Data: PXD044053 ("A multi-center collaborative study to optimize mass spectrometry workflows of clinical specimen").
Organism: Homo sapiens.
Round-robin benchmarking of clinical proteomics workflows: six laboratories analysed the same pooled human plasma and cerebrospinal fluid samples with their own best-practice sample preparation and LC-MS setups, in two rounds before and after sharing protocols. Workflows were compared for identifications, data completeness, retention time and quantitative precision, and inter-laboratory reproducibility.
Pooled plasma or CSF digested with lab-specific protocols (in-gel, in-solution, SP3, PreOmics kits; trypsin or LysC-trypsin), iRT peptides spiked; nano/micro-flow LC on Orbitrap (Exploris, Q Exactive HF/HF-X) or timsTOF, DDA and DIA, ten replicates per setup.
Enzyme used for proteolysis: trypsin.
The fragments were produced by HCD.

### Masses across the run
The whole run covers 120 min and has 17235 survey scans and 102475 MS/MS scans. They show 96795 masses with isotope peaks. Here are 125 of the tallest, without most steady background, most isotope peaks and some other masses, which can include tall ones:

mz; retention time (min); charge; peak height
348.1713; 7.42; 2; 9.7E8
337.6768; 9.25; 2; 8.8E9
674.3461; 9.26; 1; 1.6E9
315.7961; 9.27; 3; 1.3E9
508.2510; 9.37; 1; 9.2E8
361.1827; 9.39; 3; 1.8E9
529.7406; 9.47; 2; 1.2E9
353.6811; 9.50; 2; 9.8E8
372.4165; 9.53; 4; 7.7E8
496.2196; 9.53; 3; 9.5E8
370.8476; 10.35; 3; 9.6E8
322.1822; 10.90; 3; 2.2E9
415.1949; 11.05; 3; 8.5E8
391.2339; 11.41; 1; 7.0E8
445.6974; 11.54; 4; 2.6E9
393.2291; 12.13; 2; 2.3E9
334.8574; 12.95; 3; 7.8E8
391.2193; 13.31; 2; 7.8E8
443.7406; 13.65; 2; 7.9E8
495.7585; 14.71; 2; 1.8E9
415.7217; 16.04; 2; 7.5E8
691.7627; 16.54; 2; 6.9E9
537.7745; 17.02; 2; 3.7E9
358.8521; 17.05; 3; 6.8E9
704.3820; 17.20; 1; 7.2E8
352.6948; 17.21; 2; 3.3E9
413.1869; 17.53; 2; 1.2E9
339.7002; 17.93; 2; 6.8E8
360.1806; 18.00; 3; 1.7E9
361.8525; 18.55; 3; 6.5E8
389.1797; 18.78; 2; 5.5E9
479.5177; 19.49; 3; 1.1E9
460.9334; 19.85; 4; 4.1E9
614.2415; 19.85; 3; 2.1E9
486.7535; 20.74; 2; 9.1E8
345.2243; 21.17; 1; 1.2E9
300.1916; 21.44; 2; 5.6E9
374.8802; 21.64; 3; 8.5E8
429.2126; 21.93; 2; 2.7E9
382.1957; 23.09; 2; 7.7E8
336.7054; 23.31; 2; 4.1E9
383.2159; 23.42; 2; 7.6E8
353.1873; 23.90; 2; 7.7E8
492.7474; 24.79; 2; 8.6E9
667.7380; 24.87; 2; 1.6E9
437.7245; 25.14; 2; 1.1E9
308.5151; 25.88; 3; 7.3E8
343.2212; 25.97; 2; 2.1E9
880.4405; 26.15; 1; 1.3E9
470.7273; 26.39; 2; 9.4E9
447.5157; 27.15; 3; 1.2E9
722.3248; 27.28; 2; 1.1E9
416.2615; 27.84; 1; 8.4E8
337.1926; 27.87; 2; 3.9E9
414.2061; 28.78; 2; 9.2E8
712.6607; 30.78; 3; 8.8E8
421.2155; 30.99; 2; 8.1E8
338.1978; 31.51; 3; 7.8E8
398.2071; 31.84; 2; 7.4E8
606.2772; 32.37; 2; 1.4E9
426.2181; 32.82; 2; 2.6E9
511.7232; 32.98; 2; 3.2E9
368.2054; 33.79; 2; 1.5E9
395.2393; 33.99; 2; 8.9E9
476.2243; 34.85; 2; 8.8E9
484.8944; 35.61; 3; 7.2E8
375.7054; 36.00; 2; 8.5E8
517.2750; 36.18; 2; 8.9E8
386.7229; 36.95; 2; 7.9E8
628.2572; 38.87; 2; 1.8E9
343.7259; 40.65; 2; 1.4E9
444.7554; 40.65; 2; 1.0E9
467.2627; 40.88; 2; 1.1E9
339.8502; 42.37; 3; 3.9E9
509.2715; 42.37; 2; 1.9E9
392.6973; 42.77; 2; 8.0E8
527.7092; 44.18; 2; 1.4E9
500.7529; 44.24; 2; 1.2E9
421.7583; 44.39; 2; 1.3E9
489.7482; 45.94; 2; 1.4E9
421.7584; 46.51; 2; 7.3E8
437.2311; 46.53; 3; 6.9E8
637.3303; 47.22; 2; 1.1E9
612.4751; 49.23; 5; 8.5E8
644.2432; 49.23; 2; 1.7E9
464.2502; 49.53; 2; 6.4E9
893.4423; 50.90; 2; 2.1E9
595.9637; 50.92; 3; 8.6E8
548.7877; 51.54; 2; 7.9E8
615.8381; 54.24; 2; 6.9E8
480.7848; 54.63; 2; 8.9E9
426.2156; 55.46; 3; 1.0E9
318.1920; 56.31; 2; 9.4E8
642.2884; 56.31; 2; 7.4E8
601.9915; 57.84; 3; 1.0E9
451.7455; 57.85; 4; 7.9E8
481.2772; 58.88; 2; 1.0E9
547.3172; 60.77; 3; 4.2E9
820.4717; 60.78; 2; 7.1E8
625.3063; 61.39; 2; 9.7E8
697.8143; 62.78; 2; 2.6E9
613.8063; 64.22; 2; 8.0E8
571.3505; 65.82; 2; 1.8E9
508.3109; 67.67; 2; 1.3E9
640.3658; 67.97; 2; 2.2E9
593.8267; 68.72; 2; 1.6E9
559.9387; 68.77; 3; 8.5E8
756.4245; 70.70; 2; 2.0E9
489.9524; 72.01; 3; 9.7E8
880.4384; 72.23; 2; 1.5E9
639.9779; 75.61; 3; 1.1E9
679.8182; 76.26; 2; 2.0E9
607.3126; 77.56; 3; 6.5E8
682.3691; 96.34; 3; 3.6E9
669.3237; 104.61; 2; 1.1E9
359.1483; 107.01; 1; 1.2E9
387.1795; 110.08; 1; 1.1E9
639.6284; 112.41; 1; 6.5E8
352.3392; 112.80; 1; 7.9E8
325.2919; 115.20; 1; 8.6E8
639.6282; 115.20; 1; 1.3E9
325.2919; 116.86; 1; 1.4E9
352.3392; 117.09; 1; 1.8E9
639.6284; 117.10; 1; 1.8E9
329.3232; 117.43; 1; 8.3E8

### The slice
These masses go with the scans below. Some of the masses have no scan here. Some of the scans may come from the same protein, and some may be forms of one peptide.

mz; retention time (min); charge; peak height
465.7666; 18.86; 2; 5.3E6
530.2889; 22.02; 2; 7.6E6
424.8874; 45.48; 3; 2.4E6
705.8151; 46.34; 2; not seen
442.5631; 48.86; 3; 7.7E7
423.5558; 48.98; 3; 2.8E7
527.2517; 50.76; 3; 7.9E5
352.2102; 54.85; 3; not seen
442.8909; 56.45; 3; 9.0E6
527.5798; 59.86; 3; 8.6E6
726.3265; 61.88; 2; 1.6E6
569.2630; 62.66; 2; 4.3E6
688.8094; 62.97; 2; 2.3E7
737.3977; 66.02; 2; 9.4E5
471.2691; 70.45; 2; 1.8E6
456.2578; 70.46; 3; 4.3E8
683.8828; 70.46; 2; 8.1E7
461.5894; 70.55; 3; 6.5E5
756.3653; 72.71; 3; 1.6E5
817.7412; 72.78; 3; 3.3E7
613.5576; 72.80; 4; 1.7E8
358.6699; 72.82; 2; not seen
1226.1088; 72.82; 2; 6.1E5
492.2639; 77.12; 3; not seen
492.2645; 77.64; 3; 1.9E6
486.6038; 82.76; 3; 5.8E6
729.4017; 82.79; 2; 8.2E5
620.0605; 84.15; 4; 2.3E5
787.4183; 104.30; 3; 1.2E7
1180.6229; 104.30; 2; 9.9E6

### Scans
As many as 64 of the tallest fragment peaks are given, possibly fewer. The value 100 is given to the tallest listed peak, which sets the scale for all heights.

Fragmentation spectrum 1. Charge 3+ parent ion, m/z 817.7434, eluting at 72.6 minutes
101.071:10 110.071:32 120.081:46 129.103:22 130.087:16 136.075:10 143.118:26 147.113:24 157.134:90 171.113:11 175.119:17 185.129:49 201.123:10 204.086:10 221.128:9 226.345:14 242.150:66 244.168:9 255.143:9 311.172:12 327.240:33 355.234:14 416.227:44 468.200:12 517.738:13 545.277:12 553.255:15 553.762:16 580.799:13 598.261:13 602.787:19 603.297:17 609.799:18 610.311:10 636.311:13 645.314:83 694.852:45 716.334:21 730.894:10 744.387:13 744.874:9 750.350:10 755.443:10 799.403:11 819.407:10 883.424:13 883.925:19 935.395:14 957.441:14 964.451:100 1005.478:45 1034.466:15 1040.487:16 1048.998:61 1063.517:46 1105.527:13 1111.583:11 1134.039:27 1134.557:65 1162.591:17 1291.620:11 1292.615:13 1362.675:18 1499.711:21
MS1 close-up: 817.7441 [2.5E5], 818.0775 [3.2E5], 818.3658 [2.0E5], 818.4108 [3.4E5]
ID: ALGISPFHEHAEVVFTANDSGPR (confidence 99%)
Protein: Transthyretin (TTR, P02766)
What each peak is:
* 110.071 = imm(H)
* 120.081 = imm(F)
* 143.118 = int. LG-CO
* 157.134 = a2
* 171.113 = int. LG
* 175.119 = y1
* 185.129 = b2
* 201.123 = int. IS
* 242.150 = b3
* 255.143 = y2-NH3
* 327.240 = a4
* 355.234 = b4
* 416.227 = y4
* 545.277 = b10 2+
* 580.799 = b11 2+
* 636.311 = b12-H2O 2+
* 645.314 = b12 2+
* 694.852 = b13 2+
* 716.334 = y7
* 744.387 = b14 2+
* 883.424 = y16 2+
* 883.925 = y16 2+ isotope
* 964.451 = y9
* 1005.478 = y18 2+
* 1040.487 = y19-NH3 2+
* 1048.998 = y19 2+
* 1063.517 = y10
* 1105.527 = y20 2+
* 1134.039 = y21 2+
* 1162.591 = y11
* 1291.620 = y12
* 1292.615 = y12 isotope
* 1362.675 = y13
* 1499.711 = y14

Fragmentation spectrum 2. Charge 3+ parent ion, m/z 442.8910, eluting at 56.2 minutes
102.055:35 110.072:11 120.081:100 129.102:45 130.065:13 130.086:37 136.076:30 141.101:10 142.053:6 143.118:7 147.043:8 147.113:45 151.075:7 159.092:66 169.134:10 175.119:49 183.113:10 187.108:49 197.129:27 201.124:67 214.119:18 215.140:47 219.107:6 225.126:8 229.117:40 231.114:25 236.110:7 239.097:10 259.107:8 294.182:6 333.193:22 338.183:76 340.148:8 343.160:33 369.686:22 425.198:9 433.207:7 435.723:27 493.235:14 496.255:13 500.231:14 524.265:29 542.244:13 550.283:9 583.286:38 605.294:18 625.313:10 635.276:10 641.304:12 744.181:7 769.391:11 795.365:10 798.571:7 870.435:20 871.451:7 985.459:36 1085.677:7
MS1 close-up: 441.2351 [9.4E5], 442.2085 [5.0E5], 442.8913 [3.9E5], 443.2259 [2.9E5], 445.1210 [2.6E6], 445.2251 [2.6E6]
ID: VEIDTK[+58.0055]SYWK (confidence 35%); VELDTK[+58.0055]SYWK (confidence 35%)
Protein: Transthyretin (TTR, P02766), if the peptide is right
What each peak is (first sequence):
* 102.055 = imm(E)
* 129.102 = y1-H2O
* 130.086 = y1-NH3
* 136.076 = imm(Y)
* 147.113 = y1
* 159.092 = imm(W)
* 201.124 = a2
* 229.117 = b2
* 333.193 = y2
* 435.723 = y6 2+
* 493.235 = y7 2+
* 496.255 = y3
* 583.286 = y4
* 605.294 = y9-H2O 2+
* 769.391 = y5
* 870.435 = y6
* 985.459 = y7

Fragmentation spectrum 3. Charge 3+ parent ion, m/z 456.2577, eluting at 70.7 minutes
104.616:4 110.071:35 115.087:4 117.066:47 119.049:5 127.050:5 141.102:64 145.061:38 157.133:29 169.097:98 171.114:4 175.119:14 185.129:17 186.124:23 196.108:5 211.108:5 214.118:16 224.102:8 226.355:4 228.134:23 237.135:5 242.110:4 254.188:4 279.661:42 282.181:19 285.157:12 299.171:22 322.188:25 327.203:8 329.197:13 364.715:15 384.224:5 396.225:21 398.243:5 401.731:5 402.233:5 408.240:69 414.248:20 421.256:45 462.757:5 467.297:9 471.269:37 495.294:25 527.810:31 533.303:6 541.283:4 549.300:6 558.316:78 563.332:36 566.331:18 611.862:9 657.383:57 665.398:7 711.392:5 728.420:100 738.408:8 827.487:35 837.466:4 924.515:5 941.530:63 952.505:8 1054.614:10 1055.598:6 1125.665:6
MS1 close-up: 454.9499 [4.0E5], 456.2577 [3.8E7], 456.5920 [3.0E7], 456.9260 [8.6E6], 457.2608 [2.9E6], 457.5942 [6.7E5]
ID: GSPAINVAVHVFR (confidence 99%)
Protein: Transthyretin (TTR, P02766)
What each peak is:
* 110.071 = imm(H)
* 117.066 = a2
* 127.050 = b2-H2O
* 141.102 = int. PA-CO
* 145.061 = b2
* 157.133 = int. AI-CO
* 169.097 = int. PA
* 171.114 = int. VA
* 175.119 = y1
* 185.129 = int. AI
* 214.118 = a3
* 224.102 = b3-H2O
* 228.134 = int. IN
* 237.135 = int. VH
* 242.110 = b3
* 279.661 = y4 2+
* 282.181 = int. PAI
* 285.157 = int. NVA
* 299.171 = int. AIN
* 322.188 = y2
* 327.203 = int. INV
* 329.197 = y5 2+
* 364.715 = y6 2+
* 384.224 = int. NVAV
* 396.225 = int. PAIN
* 398.243 = int. AINV
* 408.240 = y11 3+
* 414.248 = y7 2+
* 421.256 = y3
* 462.757 = y8-NH3 2+
* 471.269 = y8 2+
* 495.294 = int. PAINV
* 527.810 = y9 2+
* 541.283 = y4-NH3
* 558.316 = y4
* 563.332 = y10 2+
* 566.331 = int. PAINVA
* 611.862 = y11 2+
* 657.383 = y5
* 711.392 = y6-NH3
* 728.420 = y6
* 827.487 = y7
* 924.515 = y8-NH3
* 941.530 = y8
* 1054.614 = y9
* 1125.665 = y10

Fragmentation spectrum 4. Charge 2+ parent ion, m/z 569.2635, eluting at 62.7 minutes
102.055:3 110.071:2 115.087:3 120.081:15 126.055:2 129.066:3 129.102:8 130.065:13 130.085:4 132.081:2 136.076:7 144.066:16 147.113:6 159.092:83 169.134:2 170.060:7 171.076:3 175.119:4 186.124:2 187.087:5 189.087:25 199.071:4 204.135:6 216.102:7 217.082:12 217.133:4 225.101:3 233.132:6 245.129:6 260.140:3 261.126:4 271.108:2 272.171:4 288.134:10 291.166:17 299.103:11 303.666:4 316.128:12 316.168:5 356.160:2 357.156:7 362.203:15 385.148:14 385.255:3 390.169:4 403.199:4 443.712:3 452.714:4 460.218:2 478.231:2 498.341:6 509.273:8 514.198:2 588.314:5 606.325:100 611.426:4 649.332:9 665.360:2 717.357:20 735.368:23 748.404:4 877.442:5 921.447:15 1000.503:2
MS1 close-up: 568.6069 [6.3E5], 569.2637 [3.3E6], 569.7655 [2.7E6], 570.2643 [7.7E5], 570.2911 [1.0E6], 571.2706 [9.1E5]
ID: DTWEPFASGK (confidence 99%)
Protein: Transthyretin (TTR, P02766)
What each peak is:
* 102.055 = imm(E)
* 120.081 = imm(F)
* 129.102 = y1-H2O
* 130.085 = y1-NH3
* 147.113 = y1
* 159.092 = imm(W)
* 186.124 = y2-H2O
* 189.087 = a2
* 199.071 = b2-H2O
* 204.135 = y2
* 217.082 = b2
* 217.133 = int. PF-CO
* 245.129 = int. PF
* 260.140 = int. TW-CO
* 288.134 = int. TW
* 291.166 = y3
* 303.666 = y6 2+
* 316.128 = int. WE
* 316.168 = int. PFA
* 362.203 = y4
* 385.148 = b3-H2O
* 403.199 = int. PFAS
* 452.714 = y8-NH3 2+
* 460.218 = int. PFASG
* 509.273 = y5
* 514.198 = b4-H2O
* 588.314 = y6-H2O
* 606.325 = y6
* 717.357 = y7-H2O
* 735.368 = y7
* 921.447 = y8

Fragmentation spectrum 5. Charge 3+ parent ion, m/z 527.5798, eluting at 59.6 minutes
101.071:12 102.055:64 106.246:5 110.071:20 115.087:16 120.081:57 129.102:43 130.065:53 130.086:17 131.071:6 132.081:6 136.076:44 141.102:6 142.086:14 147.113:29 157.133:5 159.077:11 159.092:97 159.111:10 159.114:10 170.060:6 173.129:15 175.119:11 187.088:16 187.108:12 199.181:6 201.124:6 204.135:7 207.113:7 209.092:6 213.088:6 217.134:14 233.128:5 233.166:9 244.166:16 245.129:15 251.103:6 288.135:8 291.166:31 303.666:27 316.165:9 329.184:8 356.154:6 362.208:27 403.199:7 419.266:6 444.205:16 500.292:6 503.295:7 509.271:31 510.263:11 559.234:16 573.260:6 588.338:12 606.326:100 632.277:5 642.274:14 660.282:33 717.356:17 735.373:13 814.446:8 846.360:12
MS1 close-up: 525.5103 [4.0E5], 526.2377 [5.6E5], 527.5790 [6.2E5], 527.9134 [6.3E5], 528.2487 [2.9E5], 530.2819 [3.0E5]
Compared with scan 4, this peptide measures about 443.21 Da heavier. Shared peaks include scan 4's y1, y2, y3, y4, y5, y6, y6 2+ and y7. Moved by the same mass: scan 4's b2 to 660.282 (b6 here).
ID: K[+58.0055]AADDTWEPFASGK (confidence 70%)
Protein: Transthyretin (TTR, P02766), if the peptide is right
What each peak is:
* 102.055 = imm(E)
* 120.081 = imm(F)
* 129.102 = y1-H2O
* 130.086 = y1-NH3
* 147.113 = y1
* 159.077 = int. AS
* 159.092 = imm(W)
* 159.114 = a1
* 187.108 = y2-NH3
* 204.135 = y2
* 217.134 = int. PF-CO
* 245.129 = int. PF
* 288.135 = int. TW
* 291.166 = y3
* 303.666 = y6 2+
* 316.165 = int. PFA
* 329.184 = b3
* 362.208 = y4
* 403.199 = int. PFAS
* 444.205 = b4
* 509.271 = y5
* 559.234 = b5
* 606.326 = y6
* 642.274 = b6-H2O
* 660.282 = b6
* 717.356 = y7-H2O
* 735.373 = y7
* 846.360 = b7

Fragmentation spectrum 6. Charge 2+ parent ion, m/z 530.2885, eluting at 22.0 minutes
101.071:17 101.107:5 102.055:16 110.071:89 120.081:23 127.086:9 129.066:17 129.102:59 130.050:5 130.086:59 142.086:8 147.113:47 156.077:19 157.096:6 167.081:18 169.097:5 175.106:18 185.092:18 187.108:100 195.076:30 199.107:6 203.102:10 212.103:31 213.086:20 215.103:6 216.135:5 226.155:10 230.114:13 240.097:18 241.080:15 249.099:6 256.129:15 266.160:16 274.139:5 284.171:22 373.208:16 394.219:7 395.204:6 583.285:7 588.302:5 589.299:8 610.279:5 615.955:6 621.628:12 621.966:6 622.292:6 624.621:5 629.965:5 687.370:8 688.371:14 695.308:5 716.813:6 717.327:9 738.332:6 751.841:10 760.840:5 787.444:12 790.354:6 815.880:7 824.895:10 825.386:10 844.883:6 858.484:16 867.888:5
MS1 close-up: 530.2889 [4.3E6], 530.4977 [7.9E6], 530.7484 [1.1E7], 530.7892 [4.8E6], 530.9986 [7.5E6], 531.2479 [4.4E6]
ID: TTAVVTNPKE (confidence 80%)
Protein: Transthyretin (TTR, P02766), if the peptide is right
What each peak is:
* 101.107 = imm(K)
* 102.055 = imm(E)
* 130.050 = y1-H2O
* 175.106 = a2
* 185.092 = b2-H2O
* 203.102 = b2
* 256.129 = b3-H2O
* 274.139 = b3
* 373.208 = b4
* 588.302 = y5
* 687.370 = b7

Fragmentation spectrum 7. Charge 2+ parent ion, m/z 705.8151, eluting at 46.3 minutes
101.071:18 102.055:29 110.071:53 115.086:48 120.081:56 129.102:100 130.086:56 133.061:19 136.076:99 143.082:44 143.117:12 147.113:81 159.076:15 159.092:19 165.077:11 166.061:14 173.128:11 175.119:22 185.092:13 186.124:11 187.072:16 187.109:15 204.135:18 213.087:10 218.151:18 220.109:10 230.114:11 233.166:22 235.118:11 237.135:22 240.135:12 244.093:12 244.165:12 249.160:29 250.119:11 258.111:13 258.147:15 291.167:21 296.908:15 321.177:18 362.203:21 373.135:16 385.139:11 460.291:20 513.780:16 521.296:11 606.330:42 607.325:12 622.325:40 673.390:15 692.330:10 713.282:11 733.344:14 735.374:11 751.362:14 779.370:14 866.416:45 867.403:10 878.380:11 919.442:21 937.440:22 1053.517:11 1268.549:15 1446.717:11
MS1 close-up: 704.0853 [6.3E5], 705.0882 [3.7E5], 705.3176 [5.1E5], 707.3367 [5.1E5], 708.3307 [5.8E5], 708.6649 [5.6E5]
Compared with scan 4, this peptide measures about 273.10 Da heavier. Recurring here: that scan's y1, y2, y3 and y4.
ID: AADDTWEP[+15.9949]FASGK (confidence 65%); AADDTW[+15.9949]EPFASGK (confidence 5%)
Protein: Transthyretin (TTR, P02766), if the peptide is right
What each peak is (first sequence):
* 102.055 = imm(E)
* 115.086 = a2
* 120.081 = imm(F)
* 129.102 = y1-H2O
* 130.086 = y1-NH3
* 143.082 = b2
* 147.113 = y1
* 159.092 = imm(W)
* 186.124 = y2-H2O
* 187.109 = y2-NH3
* 204.135 = y2
* 230.114 = a3
* 258.111 = b3
* 291.167 = y3
* 362.203 = y4
* 373.135 = b4
* 622.325 = y6
* 733.344 = y7-H2O
* 751.362 = y7
* 919.442 = y8-H2O
* 937.440 = y8
* 1268.549 = y11

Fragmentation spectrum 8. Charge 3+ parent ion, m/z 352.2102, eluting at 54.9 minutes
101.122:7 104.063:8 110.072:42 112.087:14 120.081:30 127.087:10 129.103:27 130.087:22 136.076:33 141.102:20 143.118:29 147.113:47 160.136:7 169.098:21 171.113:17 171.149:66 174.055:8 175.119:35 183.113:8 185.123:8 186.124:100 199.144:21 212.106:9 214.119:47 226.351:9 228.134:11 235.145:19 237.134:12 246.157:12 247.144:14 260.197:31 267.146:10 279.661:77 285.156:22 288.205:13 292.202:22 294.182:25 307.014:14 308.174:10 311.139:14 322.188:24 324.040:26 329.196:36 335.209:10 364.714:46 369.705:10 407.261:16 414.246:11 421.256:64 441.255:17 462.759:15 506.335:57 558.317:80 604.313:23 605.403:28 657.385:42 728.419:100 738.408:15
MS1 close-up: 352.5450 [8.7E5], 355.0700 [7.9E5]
Compared with scan 3, the neutral mass is about 312.14 Da lighter. Shared peaks include that scan's y3, y4, y4 2+, y5, y5 2+, y6, y6 2+ and y7 2+.
ID: INVAVHVFR (confidence 99%)
Protein: Transthyretin (TTR, P02766)
What each peak is:
* 110.072 = imm(H)
* 112.087 = imm(R-NH3)
* 120.081 = imm(F)
* 175.119 = y1
* 228.134 = b2
* 279.661 = y4 2+
* 285.156 = int. NVA
* 308.174 = int. AVH
* 322.188 = y2
* 329.196 = y5 2+
* 364.714 = y6 2+
* 414.246 = y7 2+
* 421.256 = y3
* 462.759 = y8-NH3 2+
* 558.317 = y4
* 657.385 = y5
* 728.419 = y6

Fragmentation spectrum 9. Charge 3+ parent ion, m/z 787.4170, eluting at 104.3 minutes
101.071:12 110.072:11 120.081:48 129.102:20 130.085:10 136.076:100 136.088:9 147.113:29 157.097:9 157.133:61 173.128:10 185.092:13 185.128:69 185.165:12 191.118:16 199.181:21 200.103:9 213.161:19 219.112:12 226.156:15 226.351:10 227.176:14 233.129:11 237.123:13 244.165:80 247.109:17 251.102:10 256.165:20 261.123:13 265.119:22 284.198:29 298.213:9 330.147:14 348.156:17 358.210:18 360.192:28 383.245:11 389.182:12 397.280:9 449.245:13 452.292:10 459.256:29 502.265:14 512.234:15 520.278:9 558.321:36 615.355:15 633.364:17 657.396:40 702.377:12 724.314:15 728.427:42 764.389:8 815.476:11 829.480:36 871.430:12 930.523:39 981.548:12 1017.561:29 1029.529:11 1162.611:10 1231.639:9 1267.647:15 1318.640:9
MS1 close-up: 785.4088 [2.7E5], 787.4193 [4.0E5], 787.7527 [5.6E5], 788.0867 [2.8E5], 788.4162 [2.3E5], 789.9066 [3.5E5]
ID: YTIAALLSPYSYSTTAVVTNPK (confidence 99%)
Protein: Transthyretin (TTR, P02766)
What each peak is:
* 129.102 = y1-H2O
* 130.085 = y1-NH3
* 136.076 = imm(Y)
* 147.113 = y1
* 157.097 = int. SP-CO
* 157.133 = int. IA-CO
* 185.092 = int. SP
* 185.128 = int. IA
* 199.181 = int. LL-CO
* 226.156 = y2-H2O
* 227.176 = int. LL
* 233.129 = int. PY-CO
* 237.123 = a2
* 244.165 = y2
* 247.109 = b2-H2O
* 251.102 = int. YS
* 256.165 = int. IAA
* 261.123 = int. PY
* 265.119 = b2
* 298.213 = int. ALL
* 330.147 = int. SPY-H2O
* 348.156 = int. SPY
* 358.210 = y3
* 360.192 = b3-H2O
* 449.245 = b4
* 459.256 = y4
* 502.265 = b5-H2O
* 520.278 = b5
* 558.321 = y5
* 615.355 = b6-H2O
* 633.364 = b6
* 657.396 = y6
* 728.427 = y7
* 764.389 = y14 2+
* 815.476 = b8-H2O
* 829.480 = y8
* 930.523 = b9
* 1017.561 = y10
* 1162.611 = b11-H2O
* 1267.647 = y12

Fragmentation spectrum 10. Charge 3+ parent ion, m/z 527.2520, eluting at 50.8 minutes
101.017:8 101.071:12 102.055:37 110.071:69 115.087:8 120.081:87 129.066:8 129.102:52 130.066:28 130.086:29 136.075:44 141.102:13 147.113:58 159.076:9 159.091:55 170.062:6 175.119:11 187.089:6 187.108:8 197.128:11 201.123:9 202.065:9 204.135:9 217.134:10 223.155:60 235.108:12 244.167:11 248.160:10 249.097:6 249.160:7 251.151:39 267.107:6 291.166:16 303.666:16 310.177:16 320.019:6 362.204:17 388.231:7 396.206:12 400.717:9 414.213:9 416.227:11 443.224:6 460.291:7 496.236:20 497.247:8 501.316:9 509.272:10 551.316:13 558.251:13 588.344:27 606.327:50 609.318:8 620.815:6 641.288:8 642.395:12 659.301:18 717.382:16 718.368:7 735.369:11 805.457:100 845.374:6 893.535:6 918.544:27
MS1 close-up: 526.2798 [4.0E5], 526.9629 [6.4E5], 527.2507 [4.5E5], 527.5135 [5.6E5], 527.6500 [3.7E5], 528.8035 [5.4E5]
ID: K[+57.0215]AADDTWEPFASGK (confidence 45%); KAAD[+57.0215]DTWEPFASGK (confidence 10%); [+57.0215]-KAADDTWEPFASGK (confidence 10%)
Protein: Transthyretin (TTR, P02766), if the peptide is right
What each peak is (first sequence):
* 102.055 = imm(E)
* 120.081 = b2-H2O 2+
* 129.102 = y1-H2O
* 130.086 = y1-NH3
* 147.113 = y1
* 159.091 = imm(W)
* 187.108 = y2-NH3
* 204.135 = y2
* 291.166 = y3
* 303.666 = y6 2+
* 362.204 = y4
* 443.224 = b4
* 509.272 = y5
* 558.251 = b5
* 606.327 = y6
* 641.288 = b6-H2O
* 659.301 = b6
* 735.369 = y7
* 845.374 = b7

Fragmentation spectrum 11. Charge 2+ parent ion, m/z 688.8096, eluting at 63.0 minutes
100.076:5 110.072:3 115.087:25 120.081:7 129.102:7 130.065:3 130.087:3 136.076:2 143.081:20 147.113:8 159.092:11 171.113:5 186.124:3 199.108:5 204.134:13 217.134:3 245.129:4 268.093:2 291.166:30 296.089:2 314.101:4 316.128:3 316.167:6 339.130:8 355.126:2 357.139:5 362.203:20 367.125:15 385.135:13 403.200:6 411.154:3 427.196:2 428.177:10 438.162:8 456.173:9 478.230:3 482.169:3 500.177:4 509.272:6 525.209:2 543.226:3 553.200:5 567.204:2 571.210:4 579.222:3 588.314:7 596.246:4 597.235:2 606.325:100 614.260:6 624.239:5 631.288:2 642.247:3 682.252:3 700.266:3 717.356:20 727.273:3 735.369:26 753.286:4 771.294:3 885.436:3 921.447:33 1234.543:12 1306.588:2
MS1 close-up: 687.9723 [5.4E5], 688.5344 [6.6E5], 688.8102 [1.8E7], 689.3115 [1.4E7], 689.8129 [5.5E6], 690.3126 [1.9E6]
ID: AADD[-18.0106]TWEPFASGK (confidence 40%); AAD[-18.0106]DTWEPFASGK (confidence 40%); AADDT[-18.0106]WEPFASGK (confidence 10%)
Protein: Transthyretin (TTR, P02766)
What each peak is (first sequence):
* 115.087 = a2
* 120.081 = imm(F)
* 129.102 = y1-H2O
* 130.087 = y1-NH3
* 143.081 = b2
* 147.113 = y1
* 159.092 = imm(W)
* 186.124 = y2-H2O
* 204.134 = y2
* 217.134 = int. PF-CO
* 245.129 = int. PF
* 291.166 = y3
* 296.089 = int. DD[-18.0106]T-H2O
* 314.101 = int. DD[-18.0106]T
* 316.128 = int. WE
* 316.167 = int. PFA
* 355.126 = b4
* 362.203 = y4
* 385.135 = int. ADD[-18.0106]T
* 403.200 = int. PFAS
* 428.177 = a5
* 438.162 = b5-H2O
* 456.173 = b5
* 500.177 = int. DD[-18.0106]TW
* 509.272 = y5
* 588.314 = y6-H2O
* 606.325 = y6
* 614.260 = a6
* 624.239 = b6-H2O
* 642.247 = b6
* 717.356 = y7-H2O
* 735.369 = y7
* 753.286 = b7-H2O
* 771.294 = b7
* 921.447 = y8
* 1234.543 = y11

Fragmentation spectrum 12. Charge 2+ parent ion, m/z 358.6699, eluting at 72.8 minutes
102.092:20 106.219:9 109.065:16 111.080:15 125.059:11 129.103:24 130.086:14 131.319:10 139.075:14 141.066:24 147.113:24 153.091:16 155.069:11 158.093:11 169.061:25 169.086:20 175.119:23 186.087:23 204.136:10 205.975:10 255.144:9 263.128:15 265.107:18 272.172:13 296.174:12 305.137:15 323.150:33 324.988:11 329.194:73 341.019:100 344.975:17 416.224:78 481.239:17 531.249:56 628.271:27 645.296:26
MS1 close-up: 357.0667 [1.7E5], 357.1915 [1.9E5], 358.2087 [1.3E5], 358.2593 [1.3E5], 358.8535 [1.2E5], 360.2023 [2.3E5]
ID: ANDSGPR (confidence 99%)
Protein: Transthyretin (TTR, P02766)
What each peak is:
* 158.093 = a2
* 169.061 = b2-NH3
* 175.119 = y1
* 186.087 = b2
* 255.144 = y2-NH3
* 272.172 = y2
* 323.150 = y6 2+
* 329.194 = y3
* 416.224 = y4
* 531.249 = y5
* 628.271 = y6-NH3
* 645.296 = y6

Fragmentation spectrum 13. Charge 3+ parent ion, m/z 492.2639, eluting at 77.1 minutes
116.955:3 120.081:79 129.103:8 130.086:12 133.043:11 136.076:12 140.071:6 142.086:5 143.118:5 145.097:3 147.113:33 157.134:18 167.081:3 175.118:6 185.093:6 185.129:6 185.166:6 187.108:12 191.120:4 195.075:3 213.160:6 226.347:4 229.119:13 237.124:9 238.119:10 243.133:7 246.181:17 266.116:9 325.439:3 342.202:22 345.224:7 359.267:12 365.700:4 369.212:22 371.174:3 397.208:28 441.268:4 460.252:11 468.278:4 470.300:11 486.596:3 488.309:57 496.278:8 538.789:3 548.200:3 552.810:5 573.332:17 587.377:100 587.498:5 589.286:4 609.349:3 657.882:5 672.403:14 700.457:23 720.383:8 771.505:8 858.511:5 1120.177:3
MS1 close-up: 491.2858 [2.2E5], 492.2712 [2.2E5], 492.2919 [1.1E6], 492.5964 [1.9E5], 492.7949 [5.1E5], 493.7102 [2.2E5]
ID: C[+57.0215]PLM[+15.9949]VK[+58.0055]VLDAVR (confidence 40%)
Protein: Transthyretin (TTR, P02766), if the peptide is right
What each peak is:
* 133.043 = a1
* 175.118 = y1
* 345.224 = y3
* 371.174 = b3
* 460.252 = y4
* 552.810 = y9 2+
* 573.332 = y5
* 609.349 = y10 2+
* 657.882 = y11 2+
* 672.403 = y6
* 858.511 = y7

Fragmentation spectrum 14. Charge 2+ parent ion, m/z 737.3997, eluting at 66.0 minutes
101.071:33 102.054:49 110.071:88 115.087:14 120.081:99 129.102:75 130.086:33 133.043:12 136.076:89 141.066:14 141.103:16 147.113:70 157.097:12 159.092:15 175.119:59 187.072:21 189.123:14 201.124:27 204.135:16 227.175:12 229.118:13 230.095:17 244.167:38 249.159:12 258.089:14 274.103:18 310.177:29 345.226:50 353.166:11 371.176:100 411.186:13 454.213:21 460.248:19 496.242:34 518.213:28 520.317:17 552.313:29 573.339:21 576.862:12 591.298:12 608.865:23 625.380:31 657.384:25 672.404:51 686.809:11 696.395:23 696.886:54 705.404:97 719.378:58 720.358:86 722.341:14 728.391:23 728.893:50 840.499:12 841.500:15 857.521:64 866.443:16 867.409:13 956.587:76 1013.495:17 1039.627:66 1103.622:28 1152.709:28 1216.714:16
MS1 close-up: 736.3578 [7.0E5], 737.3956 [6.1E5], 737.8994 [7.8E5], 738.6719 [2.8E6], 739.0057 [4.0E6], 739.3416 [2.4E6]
ID: C[+57.0215]PLM[+15.9949]VK[+57.0215]VLDAVR (confidence 90%)
Protein: Transthyretin (TTR, P02766)
What each peak is:
* 133.043 = a1
* 175.119 = y1
* 230.095 = a2
* 258.089 = b2
* 345.226 = y3
* 353.166 = b3-H2O
* 371.176 = b3
* 454.213 = b4-CH4SO
* 460.248 = y4
* 518.213 = b4
* 520.317 = y9-CH4SO 2+
* 552.313 = y9 2+
* 573.339 = y5
* 576.862 = y10-CH4SO 2+
* 608.865 = y10 2+
* 657.384 = y11 2+
* 672.404 = y6
* 705.404 = parent-CH4SO 2+
* 728.391 = parent-H2O 2+
* 728.893 = parent-NH3 2+
* 840.499 = y7-NH3
* 857.521 = y7
* 956.587 = y8
* 1039.627 = y9-CH4SO
* 1103.622 = y9
* 1152.709 = y10-CH4SO
* 1216.714 = y10

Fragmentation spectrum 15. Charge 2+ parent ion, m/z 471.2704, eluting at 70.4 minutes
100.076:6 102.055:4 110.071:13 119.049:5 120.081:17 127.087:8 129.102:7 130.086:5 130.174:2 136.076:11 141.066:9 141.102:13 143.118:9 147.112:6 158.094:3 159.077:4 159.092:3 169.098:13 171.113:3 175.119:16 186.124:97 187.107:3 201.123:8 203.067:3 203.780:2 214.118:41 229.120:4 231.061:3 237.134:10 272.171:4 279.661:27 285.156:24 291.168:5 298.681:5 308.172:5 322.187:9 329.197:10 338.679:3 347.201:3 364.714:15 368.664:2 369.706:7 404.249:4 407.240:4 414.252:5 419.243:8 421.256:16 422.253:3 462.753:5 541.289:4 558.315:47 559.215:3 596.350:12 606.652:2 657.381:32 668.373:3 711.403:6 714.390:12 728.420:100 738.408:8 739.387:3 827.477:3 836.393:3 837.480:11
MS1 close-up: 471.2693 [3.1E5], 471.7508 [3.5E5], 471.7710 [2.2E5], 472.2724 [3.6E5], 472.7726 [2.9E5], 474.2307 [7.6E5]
Relative to scan 8, this peptide measures about 113.08 Da lighter. The peaks in common include that scan's y3, y4, y4 2+, y5, y5 2+, y6, y6 2+ and y7 2+.
ID: NVAVHVFR (confidence 99%)
Protein: Transthyretin (TTR, P02766)
What each peak is:
* 110.071 = imm(H)
* 120.081 = imm(F)
* 143.118 = int. VA-CO
* 158.094 = y1-NH3
* 171.113 = int. VA
* 175.119 = y1
* 186.124 = a2
* 214.118 = b2
* 237.134 = int. VH
* 279.661 = y4 2+
* 285.156 = b3
* 308.172 = int. AVH
* 322.187 = y2
* 329.197 = y5 2+
* 364.714 = y6 2+
* 407.240 = int. VAVH
* 414.252 = y7 2+
* 421.256 = y3
* 462.753 = parent-NH3 2+
* 541.289 = y4-NH3
* 558.315 = y4
* 657.381 = y5
* 728.420 = y6

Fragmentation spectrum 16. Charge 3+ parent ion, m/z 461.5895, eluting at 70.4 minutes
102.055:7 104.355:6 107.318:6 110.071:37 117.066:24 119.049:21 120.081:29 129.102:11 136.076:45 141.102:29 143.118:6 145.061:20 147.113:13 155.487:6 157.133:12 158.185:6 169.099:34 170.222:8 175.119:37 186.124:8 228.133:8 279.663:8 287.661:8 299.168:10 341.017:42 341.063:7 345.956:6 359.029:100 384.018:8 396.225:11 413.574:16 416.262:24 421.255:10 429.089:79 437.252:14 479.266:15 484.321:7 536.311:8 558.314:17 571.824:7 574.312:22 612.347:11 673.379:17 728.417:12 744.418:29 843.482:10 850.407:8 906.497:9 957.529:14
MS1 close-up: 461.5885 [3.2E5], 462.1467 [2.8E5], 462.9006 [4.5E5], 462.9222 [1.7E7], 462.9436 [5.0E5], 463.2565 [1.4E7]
Compared with scan 3, this peptide measures about 16.00 Da heavier. Recurring here: that scan's b2, y1 and y3. Shifted by that mass, divided by the ion's charge: scan 3's y4 to 574.312, y4 2+ to 287.661, y5 to 673.379, y6 to 744.418, y7 to 843.482.
ID: GSPAINVAVH[+15.9949]VFR (confidence 70%)
Protein: Transthyretin (TTR, P02766), if the peptide is right
What each peak is:
* 110.071 = imm(H)
* 117.066 = a2
* 120.081 = imm(F)
* 145.061 = b2
* 175.119 = y1
* 287.661 = y4 2+
* 396.225 = int. PAIN
* 413.574 = y11 3+
* 421.255 = y3
* 479.266 = y8 2+
* 574.312 = y4
* 673.379 = y5
* 744.418 = y6
* 843.482 = y7
* 957.529 = y8

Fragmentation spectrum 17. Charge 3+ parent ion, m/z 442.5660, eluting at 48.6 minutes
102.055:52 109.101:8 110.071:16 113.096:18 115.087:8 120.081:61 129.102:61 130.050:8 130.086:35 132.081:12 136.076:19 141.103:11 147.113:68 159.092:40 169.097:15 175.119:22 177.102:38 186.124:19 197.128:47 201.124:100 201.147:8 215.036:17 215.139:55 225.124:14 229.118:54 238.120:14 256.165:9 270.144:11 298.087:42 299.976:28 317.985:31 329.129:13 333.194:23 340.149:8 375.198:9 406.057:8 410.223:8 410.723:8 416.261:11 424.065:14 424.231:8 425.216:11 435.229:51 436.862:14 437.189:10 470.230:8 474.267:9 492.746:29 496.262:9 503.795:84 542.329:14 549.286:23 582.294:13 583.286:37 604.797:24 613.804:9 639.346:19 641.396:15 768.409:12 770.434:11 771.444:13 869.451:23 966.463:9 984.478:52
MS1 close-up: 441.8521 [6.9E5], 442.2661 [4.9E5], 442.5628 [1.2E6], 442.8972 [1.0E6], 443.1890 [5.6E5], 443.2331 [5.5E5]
ID: VEIDTK[+57.0215]SYWK (confidence 45%); VELDTK[+57.0215]SYWK (confidence 45%)
Protein: Transthyretin (TTR, P02766)
What each peak is (first sequence):
* 102.055 = imm(E)
* 129.102 = y1-H2O
* 130.086 = y1-NH3
* 136.076 = imm(Y)
* 147.113 = y1
* 159.092 = imm(W)
* 201.124 = a2
* 229.118 = b2
* 333.194 = y2
* 435.229 = y6 2+
* 492.746 = y7 2+
* 496.262 = y3
* 549.286 = y8 2+
* 583.286 = y4
* 604.797 = y9-H2O 2+
* 613.804 = y9 2+
* 768.409 = y5
* 869.451 = y6
* 966.463 = y7-H2O
* 984.478 = y7

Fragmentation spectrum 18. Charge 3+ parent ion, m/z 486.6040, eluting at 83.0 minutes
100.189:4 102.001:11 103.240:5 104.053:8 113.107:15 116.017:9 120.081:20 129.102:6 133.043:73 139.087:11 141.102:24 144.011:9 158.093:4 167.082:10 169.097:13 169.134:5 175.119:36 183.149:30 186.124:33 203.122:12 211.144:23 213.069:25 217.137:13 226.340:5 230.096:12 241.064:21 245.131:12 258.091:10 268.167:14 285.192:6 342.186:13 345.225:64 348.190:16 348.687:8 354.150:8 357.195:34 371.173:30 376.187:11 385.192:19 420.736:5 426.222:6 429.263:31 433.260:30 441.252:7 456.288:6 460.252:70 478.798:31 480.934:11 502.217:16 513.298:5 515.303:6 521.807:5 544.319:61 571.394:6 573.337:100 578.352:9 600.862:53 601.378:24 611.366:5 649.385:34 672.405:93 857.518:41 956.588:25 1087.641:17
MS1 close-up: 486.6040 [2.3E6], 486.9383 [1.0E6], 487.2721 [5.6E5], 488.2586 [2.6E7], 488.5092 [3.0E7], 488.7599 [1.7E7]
Relative to scan 14, the neutral mass is about 15.99 Da lighter. The peaks in common include scan 14's b3, y1, y3, y4, y5, y6, y7 and y8. Shifted by that mass, divided by the ion's charge: scan 14's b4 to 502.217, y9 to 1087.641, y9 2+ to 544.319, y10 2+ to 600.862, y11 2+ to 649.385.
ID: C[+57.0215]PLMVK[+57.0215]VLDAVR (confidence 90%)
Protein: Transthyretin (TTR, P02766)
What each peak is:
* 104.053 = imm(M)
* 133.043 = a1
* 158.093 = y1-NH3
* 175.119 = y1
* 183.149 = int. PL-CO
* 211.144 = int. PL
* 217.137 = int. LM-CO
* 230.096 = a2
* 245.131 = int. LM
* 258.091 = b2
* 285.192 = int. VK[+57.0215]
* 342.186 = int. PLM
* 345.225 = y3
* 371.173 = b3
* 385.192 = b6-NH3 2+
* 429.263 = y7 2+
* 433.260 = y11 3+
* 441.252 = int. PLMV
* 460.252 = y4
* 478.798 = y8 2+
* 480.934 = parent-NH3 3+
* 502.217 = b4
* 515.303 = int. MVK[+57.0215]V
* 544.319 = y9 2+
* 573.337 = y5
* 600.862 = y10 2+
* 649.385 = y11 2+
* 672.405 = y6
* 857.518 = y7
* 956.588 = y8
* 1087.641 = y9

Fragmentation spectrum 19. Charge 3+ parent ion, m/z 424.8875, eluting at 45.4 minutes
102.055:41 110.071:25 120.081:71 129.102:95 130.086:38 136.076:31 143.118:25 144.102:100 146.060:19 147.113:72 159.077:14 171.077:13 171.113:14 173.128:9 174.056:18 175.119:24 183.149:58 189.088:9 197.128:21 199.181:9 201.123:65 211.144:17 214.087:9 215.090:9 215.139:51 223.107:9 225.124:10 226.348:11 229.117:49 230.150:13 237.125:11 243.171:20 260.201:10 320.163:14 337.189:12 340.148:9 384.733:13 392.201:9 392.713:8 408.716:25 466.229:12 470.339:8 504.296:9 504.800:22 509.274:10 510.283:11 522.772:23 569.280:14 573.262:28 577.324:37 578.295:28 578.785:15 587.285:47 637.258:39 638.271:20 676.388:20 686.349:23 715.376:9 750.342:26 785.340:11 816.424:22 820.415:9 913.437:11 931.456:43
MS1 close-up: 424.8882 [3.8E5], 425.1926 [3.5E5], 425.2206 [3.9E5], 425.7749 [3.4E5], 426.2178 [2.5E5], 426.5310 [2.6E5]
ID: VEIDTKSYW[+3.9949]K (confidence 45%); VELDTKSYW[+3.9949]K (confidence 45%)
Protein: Transthyretin (TTR, P02766)
What each peak is (first sequence):
* 102.055 = imm(E)
* 129.102 = y1-H2O
* 130.086 = y1-NH3
* 136.076 = imm(Y)
* 147.113 = y1
* 201.123 = a2
* 229.117 = b2
* 320.163 = y2-NH3
* 337.189 = y2
* 408.716 = y6 2+
* 466.229 = y7 2+
* 522.772 = y8 2+
* 578.785 = y9-NH3 2+
* 587.285 = y4
* 715.376 = y5
* 816.424 = y6
* 913.437 = y7-H2O
* 931.456 = y7

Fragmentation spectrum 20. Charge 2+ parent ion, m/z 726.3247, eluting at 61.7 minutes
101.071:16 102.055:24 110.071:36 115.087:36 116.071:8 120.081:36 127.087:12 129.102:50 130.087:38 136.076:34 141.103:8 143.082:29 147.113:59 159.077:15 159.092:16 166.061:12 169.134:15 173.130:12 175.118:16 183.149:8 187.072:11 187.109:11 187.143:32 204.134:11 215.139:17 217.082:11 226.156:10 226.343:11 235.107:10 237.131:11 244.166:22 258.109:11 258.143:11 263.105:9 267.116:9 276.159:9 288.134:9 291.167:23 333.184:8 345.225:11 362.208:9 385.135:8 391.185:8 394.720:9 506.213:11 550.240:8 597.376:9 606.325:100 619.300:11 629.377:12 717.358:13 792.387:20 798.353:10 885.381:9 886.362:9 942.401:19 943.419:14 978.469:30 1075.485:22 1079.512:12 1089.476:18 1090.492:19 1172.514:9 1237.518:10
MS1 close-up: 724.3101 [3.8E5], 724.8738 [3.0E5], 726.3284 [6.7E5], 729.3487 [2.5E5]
Compared with scan 4, this peptide measures about 314.12 Da heavier. Shared peaks include that scan's y1, y2, y3, y4 and y6.
ID: AADDTWE[+57.0215]PFASGK (confidence 75%)
Protein: Transthyretin (TTR, P02766), if the peptide is right
What each peak is:
* 115.087 = a2
* 120.081 = imm(F)
* 129.102 = y1-H2O
* 130.087 = y1-NH3
* 143.082 = b2
* 147.113 = y1
* 159.092 = imm(W)
* 187.109 = y2-NH3
* 204.134 = y2
* 258.109 = b3
* 291.167 = y3
* 362.208 = y4
* 606.325 = y6
* 792.387 = y7
* 978.469 = y8
* 1079.512 = y9

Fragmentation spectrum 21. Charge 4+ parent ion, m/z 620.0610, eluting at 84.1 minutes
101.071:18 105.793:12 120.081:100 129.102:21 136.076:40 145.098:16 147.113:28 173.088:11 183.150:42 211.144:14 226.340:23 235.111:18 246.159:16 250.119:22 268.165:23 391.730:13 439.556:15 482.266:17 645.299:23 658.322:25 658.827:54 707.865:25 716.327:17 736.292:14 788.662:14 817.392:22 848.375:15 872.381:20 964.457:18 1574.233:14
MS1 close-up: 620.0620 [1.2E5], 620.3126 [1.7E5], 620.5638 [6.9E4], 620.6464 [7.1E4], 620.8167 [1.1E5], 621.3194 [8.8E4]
ID: [+26.0157]-ALGISPFHEHAEVVFTANDSGPR (confidence 35%)
Protein: Transthyretin (TTR, P02766), if the peptide is right
What each peak is:
* 120.081 = imm(F)
* 183.150 = a2
* 211.144 = b2
* 268.165 = b3
* 645.299 = y6
* 658.322 = b12 2+
* 707.865 = b13 2+
* 716.327 = y7
* 817.392 = y8
* 964.457 = y9

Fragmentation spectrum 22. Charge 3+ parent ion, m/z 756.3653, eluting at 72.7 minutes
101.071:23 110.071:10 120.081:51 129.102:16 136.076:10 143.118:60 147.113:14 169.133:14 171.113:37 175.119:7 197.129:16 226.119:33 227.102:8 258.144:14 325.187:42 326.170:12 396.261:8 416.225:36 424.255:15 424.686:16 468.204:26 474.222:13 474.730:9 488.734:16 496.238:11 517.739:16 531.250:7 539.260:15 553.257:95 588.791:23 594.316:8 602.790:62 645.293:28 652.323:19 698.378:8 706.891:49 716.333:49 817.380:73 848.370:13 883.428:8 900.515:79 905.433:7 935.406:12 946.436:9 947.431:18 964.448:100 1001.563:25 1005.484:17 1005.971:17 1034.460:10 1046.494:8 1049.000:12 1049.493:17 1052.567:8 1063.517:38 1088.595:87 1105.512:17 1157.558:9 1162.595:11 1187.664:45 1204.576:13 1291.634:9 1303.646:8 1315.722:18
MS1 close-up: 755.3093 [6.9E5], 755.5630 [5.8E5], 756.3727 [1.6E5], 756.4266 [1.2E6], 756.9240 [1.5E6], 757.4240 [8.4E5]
Relative to scan 1, the neutral mass is about 184.13 Da lighter. Recurring here: scan 1's y7, y9, y10, y11, y12, y16 2+, y18 2+ and y19 2+. Shifted by that mass, divided by the ion's charge: that scan's b11 2+ to 488.734 (b9 2+ here), b12 2+ to 553.257 (b10 2+ here), b13 2+ to 602.790 (b11 2+ here), b14 2+ to 652.323 (b12 2+ here).
ID: GISPFHEHAEVVFTANDSGPR (confidence 99%)
Protein: Transthyretin (TTR, P02766)
What each peak is:
* 110.071 = imm(H)
* 120.081 = imm(F)
* 143.118 = a2
* 171.113 = b2
* 175.119 = y1
* 258.144 = b3
* 416.225 = y4
* 474.222 = y9-NH3 2+
* 488.734 = b9 2+
* 531.250 = y5
* 553.257 = b10 2+
* 602.790 = b11 2+
* 645.293 = y6
* 652.323 = b12 2+
* 716.333 = y7
* 817.380 = y8
* 883.428 = y16 2+
* 905.433 = b8
* 946.436 = y9-H2O
* 947.431 = y9-NH3
* 964.448 = y9
* 1005.484 = y18 2+
* 1046.494 = y10-NH3
* 1049.000 = y19 2+
* 1049.493 = y19 2+ isotope
* 1063.517 = y10
* 1105.512 = b10
* 1162.595 = y11
* 1204.576 = b11
* 1291.634 = y12
* 1303.646 = b12

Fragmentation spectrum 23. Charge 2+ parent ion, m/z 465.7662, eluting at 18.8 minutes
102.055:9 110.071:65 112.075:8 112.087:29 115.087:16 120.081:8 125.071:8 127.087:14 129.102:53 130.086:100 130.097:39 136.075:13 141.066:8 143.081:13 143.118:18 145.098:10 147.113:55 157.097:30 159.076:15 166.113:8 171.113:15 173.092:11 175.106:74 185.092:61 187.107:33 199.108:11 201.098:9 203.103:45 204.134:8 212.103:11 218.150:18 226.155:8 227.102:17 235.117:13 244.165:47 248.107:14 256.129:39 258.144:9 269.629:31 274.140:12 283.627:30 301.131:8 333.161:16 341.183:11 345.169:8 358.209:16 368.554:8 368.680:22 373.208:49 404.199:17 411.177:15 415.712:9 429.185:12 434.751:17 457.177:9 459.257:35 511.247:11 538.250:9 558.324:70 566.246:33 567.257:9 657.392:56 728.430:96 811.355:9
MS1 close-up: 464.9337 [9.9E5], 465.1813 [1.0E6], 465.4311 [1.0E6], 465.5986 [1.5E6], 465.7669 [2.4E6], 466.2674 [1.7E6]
Compared with scan 9, this peptide measures about 1429.71 Da lighter. Shared peaks include that scan's y1, y2, y3, y4, y5, y6 and y7.
ID: TTAVVTNPK (confidence 99%)
Protein: Transthyretin (TTR, P02766)
What each peak is:
* 129.102 = y1-H2O
* 130.086 = y1-NH3
* 143.118 = int. AV-CO
* 145.098 = int. TA-CO
* 147.113 = y1
* 171.113 = int. AV
* 173.092 = int. TA
* 175.106 = a2
* 185.092 = b2-H2O
* 203.103 = b2
* 212.103 = int. NP
* 226.155 = y2-H2O
* 244.165 = y2
* 256.129 = b3-H2O
* 274.140 = b3
* 341.183 = y3-NH3
* 358.209 = y3
* 373.208 = b4
* 459.257 = y4
* 558.324 = y5
* 657.392 = y6
* 728.430 = y7

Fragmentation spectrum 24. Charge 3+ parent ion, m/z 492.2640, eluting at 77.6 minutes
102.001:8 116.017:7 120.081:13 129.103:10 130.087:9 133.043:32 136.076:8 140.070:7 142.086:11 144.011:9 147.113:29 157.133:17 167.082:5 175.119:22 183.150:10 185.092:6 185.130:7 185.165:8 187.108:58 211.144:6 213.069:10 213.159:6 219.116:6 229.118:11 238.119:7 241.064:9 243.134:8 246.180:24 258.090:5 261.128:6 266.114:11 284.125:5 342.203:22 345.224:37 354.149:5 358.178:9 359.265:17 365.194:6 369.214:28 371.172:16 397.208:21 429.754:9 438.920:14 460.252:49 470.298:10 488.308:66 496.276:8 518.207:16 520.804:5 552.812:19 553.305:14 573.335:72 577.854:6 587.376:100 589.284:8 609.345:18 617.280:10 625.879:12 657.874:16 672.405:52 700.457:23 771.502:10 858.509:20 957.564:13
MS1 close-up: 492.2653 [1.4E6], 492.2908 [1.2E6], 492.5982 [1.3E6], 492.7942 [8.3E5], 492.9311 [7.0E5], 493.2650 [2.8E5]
Compared with scan 14, the neutral mass is about 0.99 Da heavier. The peaks in common include scan 14's b2, b3, b4, y1, y3, y4, y5 and y6. Moved by the same mass, divided by the ion's charge: scan 14's y7 to 858.509, y8 to 957.564, y9 2+ to 552.812, y10 2+ to 609.345, y11 2+ to 657.874.
ID: C[+57.0215]PLM[+15.9949]VK[+58.0055]VLDAVR (confidence 75%)
Protein: Transthyretin (TTR, P02766), if the peptide is right
What each peak is:
* 133.043 = a1
* 175.119 = y1
* 258.090 = b2
* 345.224 = y3
* 358.178 = int. PLM[+15.9949]
* 371.172 = b3
* 429.754 = y7 2+
* 438.920 = y11 3+
* 460.252 = y4
* 518.207 = b4
* 552.812 = y9 2+
* 573.335 = y5
* 589.284 = a5
* 609.345 = y10 2+
* 617.280 = b5
* 625.879 = y11-CH4SO 2+
* 657.874 = y11 2+
* 672.405 = y6
* 858.509 = y7
* 957.564 = y8

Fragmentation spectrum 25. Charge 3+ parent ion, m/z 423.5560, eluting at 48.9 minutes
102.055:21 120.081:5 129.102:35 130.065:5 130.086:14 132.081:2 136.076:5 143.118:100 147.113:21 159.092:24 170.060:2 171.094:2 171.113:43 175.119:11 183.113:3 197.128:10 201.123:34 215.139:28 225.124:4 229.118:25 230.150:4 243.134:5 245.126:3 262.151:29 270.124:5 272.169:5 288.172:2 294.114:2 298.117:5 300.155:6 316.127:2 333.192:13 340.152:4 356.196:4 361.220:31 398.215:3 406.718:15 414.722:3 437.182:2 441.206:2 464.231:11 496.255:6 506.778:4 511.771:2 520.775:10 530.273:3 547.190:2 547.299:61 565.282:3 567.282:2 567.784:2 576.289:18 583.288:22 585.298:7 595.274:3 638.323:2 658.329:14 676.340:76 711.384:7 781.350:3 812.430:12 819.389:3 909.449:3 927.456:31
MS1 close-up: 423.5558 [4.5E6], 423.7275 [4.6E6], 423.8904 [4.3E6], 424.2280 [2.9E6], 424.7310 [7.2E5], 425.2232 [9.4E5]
ID: VEIDTKSYWK (confidence 80%); VELDTKSYWK (confidence 20%)
Protein: Transthyretin (TTR, P02766)
What each peak is (first sequence):
* 102.055 = imm(E)
* 129.102 = y1-H2O
* 130.086 = y1-NH3
* 136.076 = imm(Y)
* 147.113 = y1
* 159.092 = imm(W)
* 201.123 = a2
* 229.118 = b2
* 333.192 = y2
* 356.196 = y5 2+
* 406.718 = y6 2+
* 437.182 = int. SYW
* 464.231 = y7 2+
* 496.255 = y3
* 511.771 = y8-H2O 2+
* 520.775 = y8 2+
* 565.282 = y4-H2O
* 576.289 = y9-H2O 2+
* 583.288 = y4
* 585.298 = y9 2+
* 711.384 = y5
* 812.430 = y6
* 909.449 = y7-H2O
* 927.456 = y7

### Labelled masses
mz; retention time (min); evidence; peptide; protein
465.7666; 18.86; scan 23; TTAVVTNPK; TTR
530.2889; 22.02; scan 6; TTAVVTNPKE (uncertain); TTR, if the peptide is right
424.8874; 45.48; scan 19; VEIDTKSYW[+3.9949]K (I or L uncertain); TTR
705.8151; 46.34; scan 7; AADDTWEP[+15.9949]FASGK (uncertain); TTR, if the peptide is right
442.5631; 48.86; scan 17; VEIDTK[+57.0215]SYWK (I or L uncertain); TTR
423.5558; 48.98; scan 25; VEIDTKSYWK (I or L uncertain); TTR
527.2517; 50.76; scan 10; K[+57.0215]AADDTWEPFASGK (only a guess); TTR, if the peptide is right
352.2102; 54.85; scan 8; INVAVHVFR; TTR
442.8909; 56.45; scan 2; VEIDTK[+58.0055]SYWK (only a guess); TTR, if the peptide is right
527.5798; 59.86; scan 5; K[+58.0055]AADDTWEPFASGK (uncertain); TTR, if the peptide is right
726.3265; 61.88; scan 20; AADDTWE[+57.0215]PFASGK (uncertain); TTR, if the peptide is right
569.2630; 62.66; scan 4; DTWEPFASGK; TTR
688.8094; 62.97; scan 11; AADD[-18.0106]TWEPFASGK (site uncertain); TTR
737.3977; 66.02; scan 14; C[+57.0215]PLM[+15.9949]VK[+57.0215]VLDAVR; TTR
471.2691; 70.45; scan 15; NVAVHVFR; TTR
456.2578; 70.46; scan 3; GSPAINVAVHVFR; TTR
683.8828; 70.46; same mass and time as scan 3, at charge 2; GSPAINVAVHVFR; TTR
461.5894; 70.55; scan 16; GSPAINVAVH[+15.9949]VFR (uncertain); TTR, if the peptide is right
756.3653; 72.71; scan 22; GISPFHEHAEVVFTANDSGPR; TTR
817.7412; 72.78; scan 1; ALGISPFHEHAEVVFTANDSGPR; TTR
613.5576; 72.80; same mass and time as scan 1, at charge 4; ALGISPFHEHAEVVFTANDSGPR; TTR
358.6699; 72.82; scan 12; ANDSGPR; TTR
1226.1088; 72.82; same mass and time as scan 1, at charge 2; ALGISPFHEHAEVVFTANDSGPR; TTR
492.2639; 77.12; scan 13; C[+57.0215]PLM[+15.9949]VK[+58.0055]VLDAVR (only a guess); TTR, if the peptide is right
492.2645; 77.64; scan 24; C[+57.0215]PLM[+15.9949]VK[+58.0055]VLDAVR (uncertain); TTR, if the peptide is right
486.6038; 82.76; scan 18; C[+57.0215]PLMVK[+57.0215]VLDAVR; TTR
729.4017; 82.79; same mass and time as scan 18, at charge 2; C[+57.0215]PLMVK[+57.0215]VLDAVR; TTR
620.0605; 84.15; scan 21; [+26.0157]-ALGISPFHEHAEVVFTANDSGPR (only a guess); TTR, if the peptide is right
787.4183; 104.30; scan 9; YTIAALLSPYSYSTTAVVTNPK; TTR
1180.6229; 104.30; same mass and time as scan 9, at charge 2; YTIAALLSPYSYSTTAVVTNPK; TTR

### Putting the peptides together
- Scans 1, 3, 4, 8, 9, 11, 12, 14, 15, 17, 18, 19, 22, 23 and 25: 12 peptides of Transthyretin (TTR, P02766). These scans cover residues 30-54, 56-68, 91-123 and 125-146 of its 147 residues. Scans 2, 5, 6, 7, 10, 13, 16, 20, 21 and 24 may belong here too.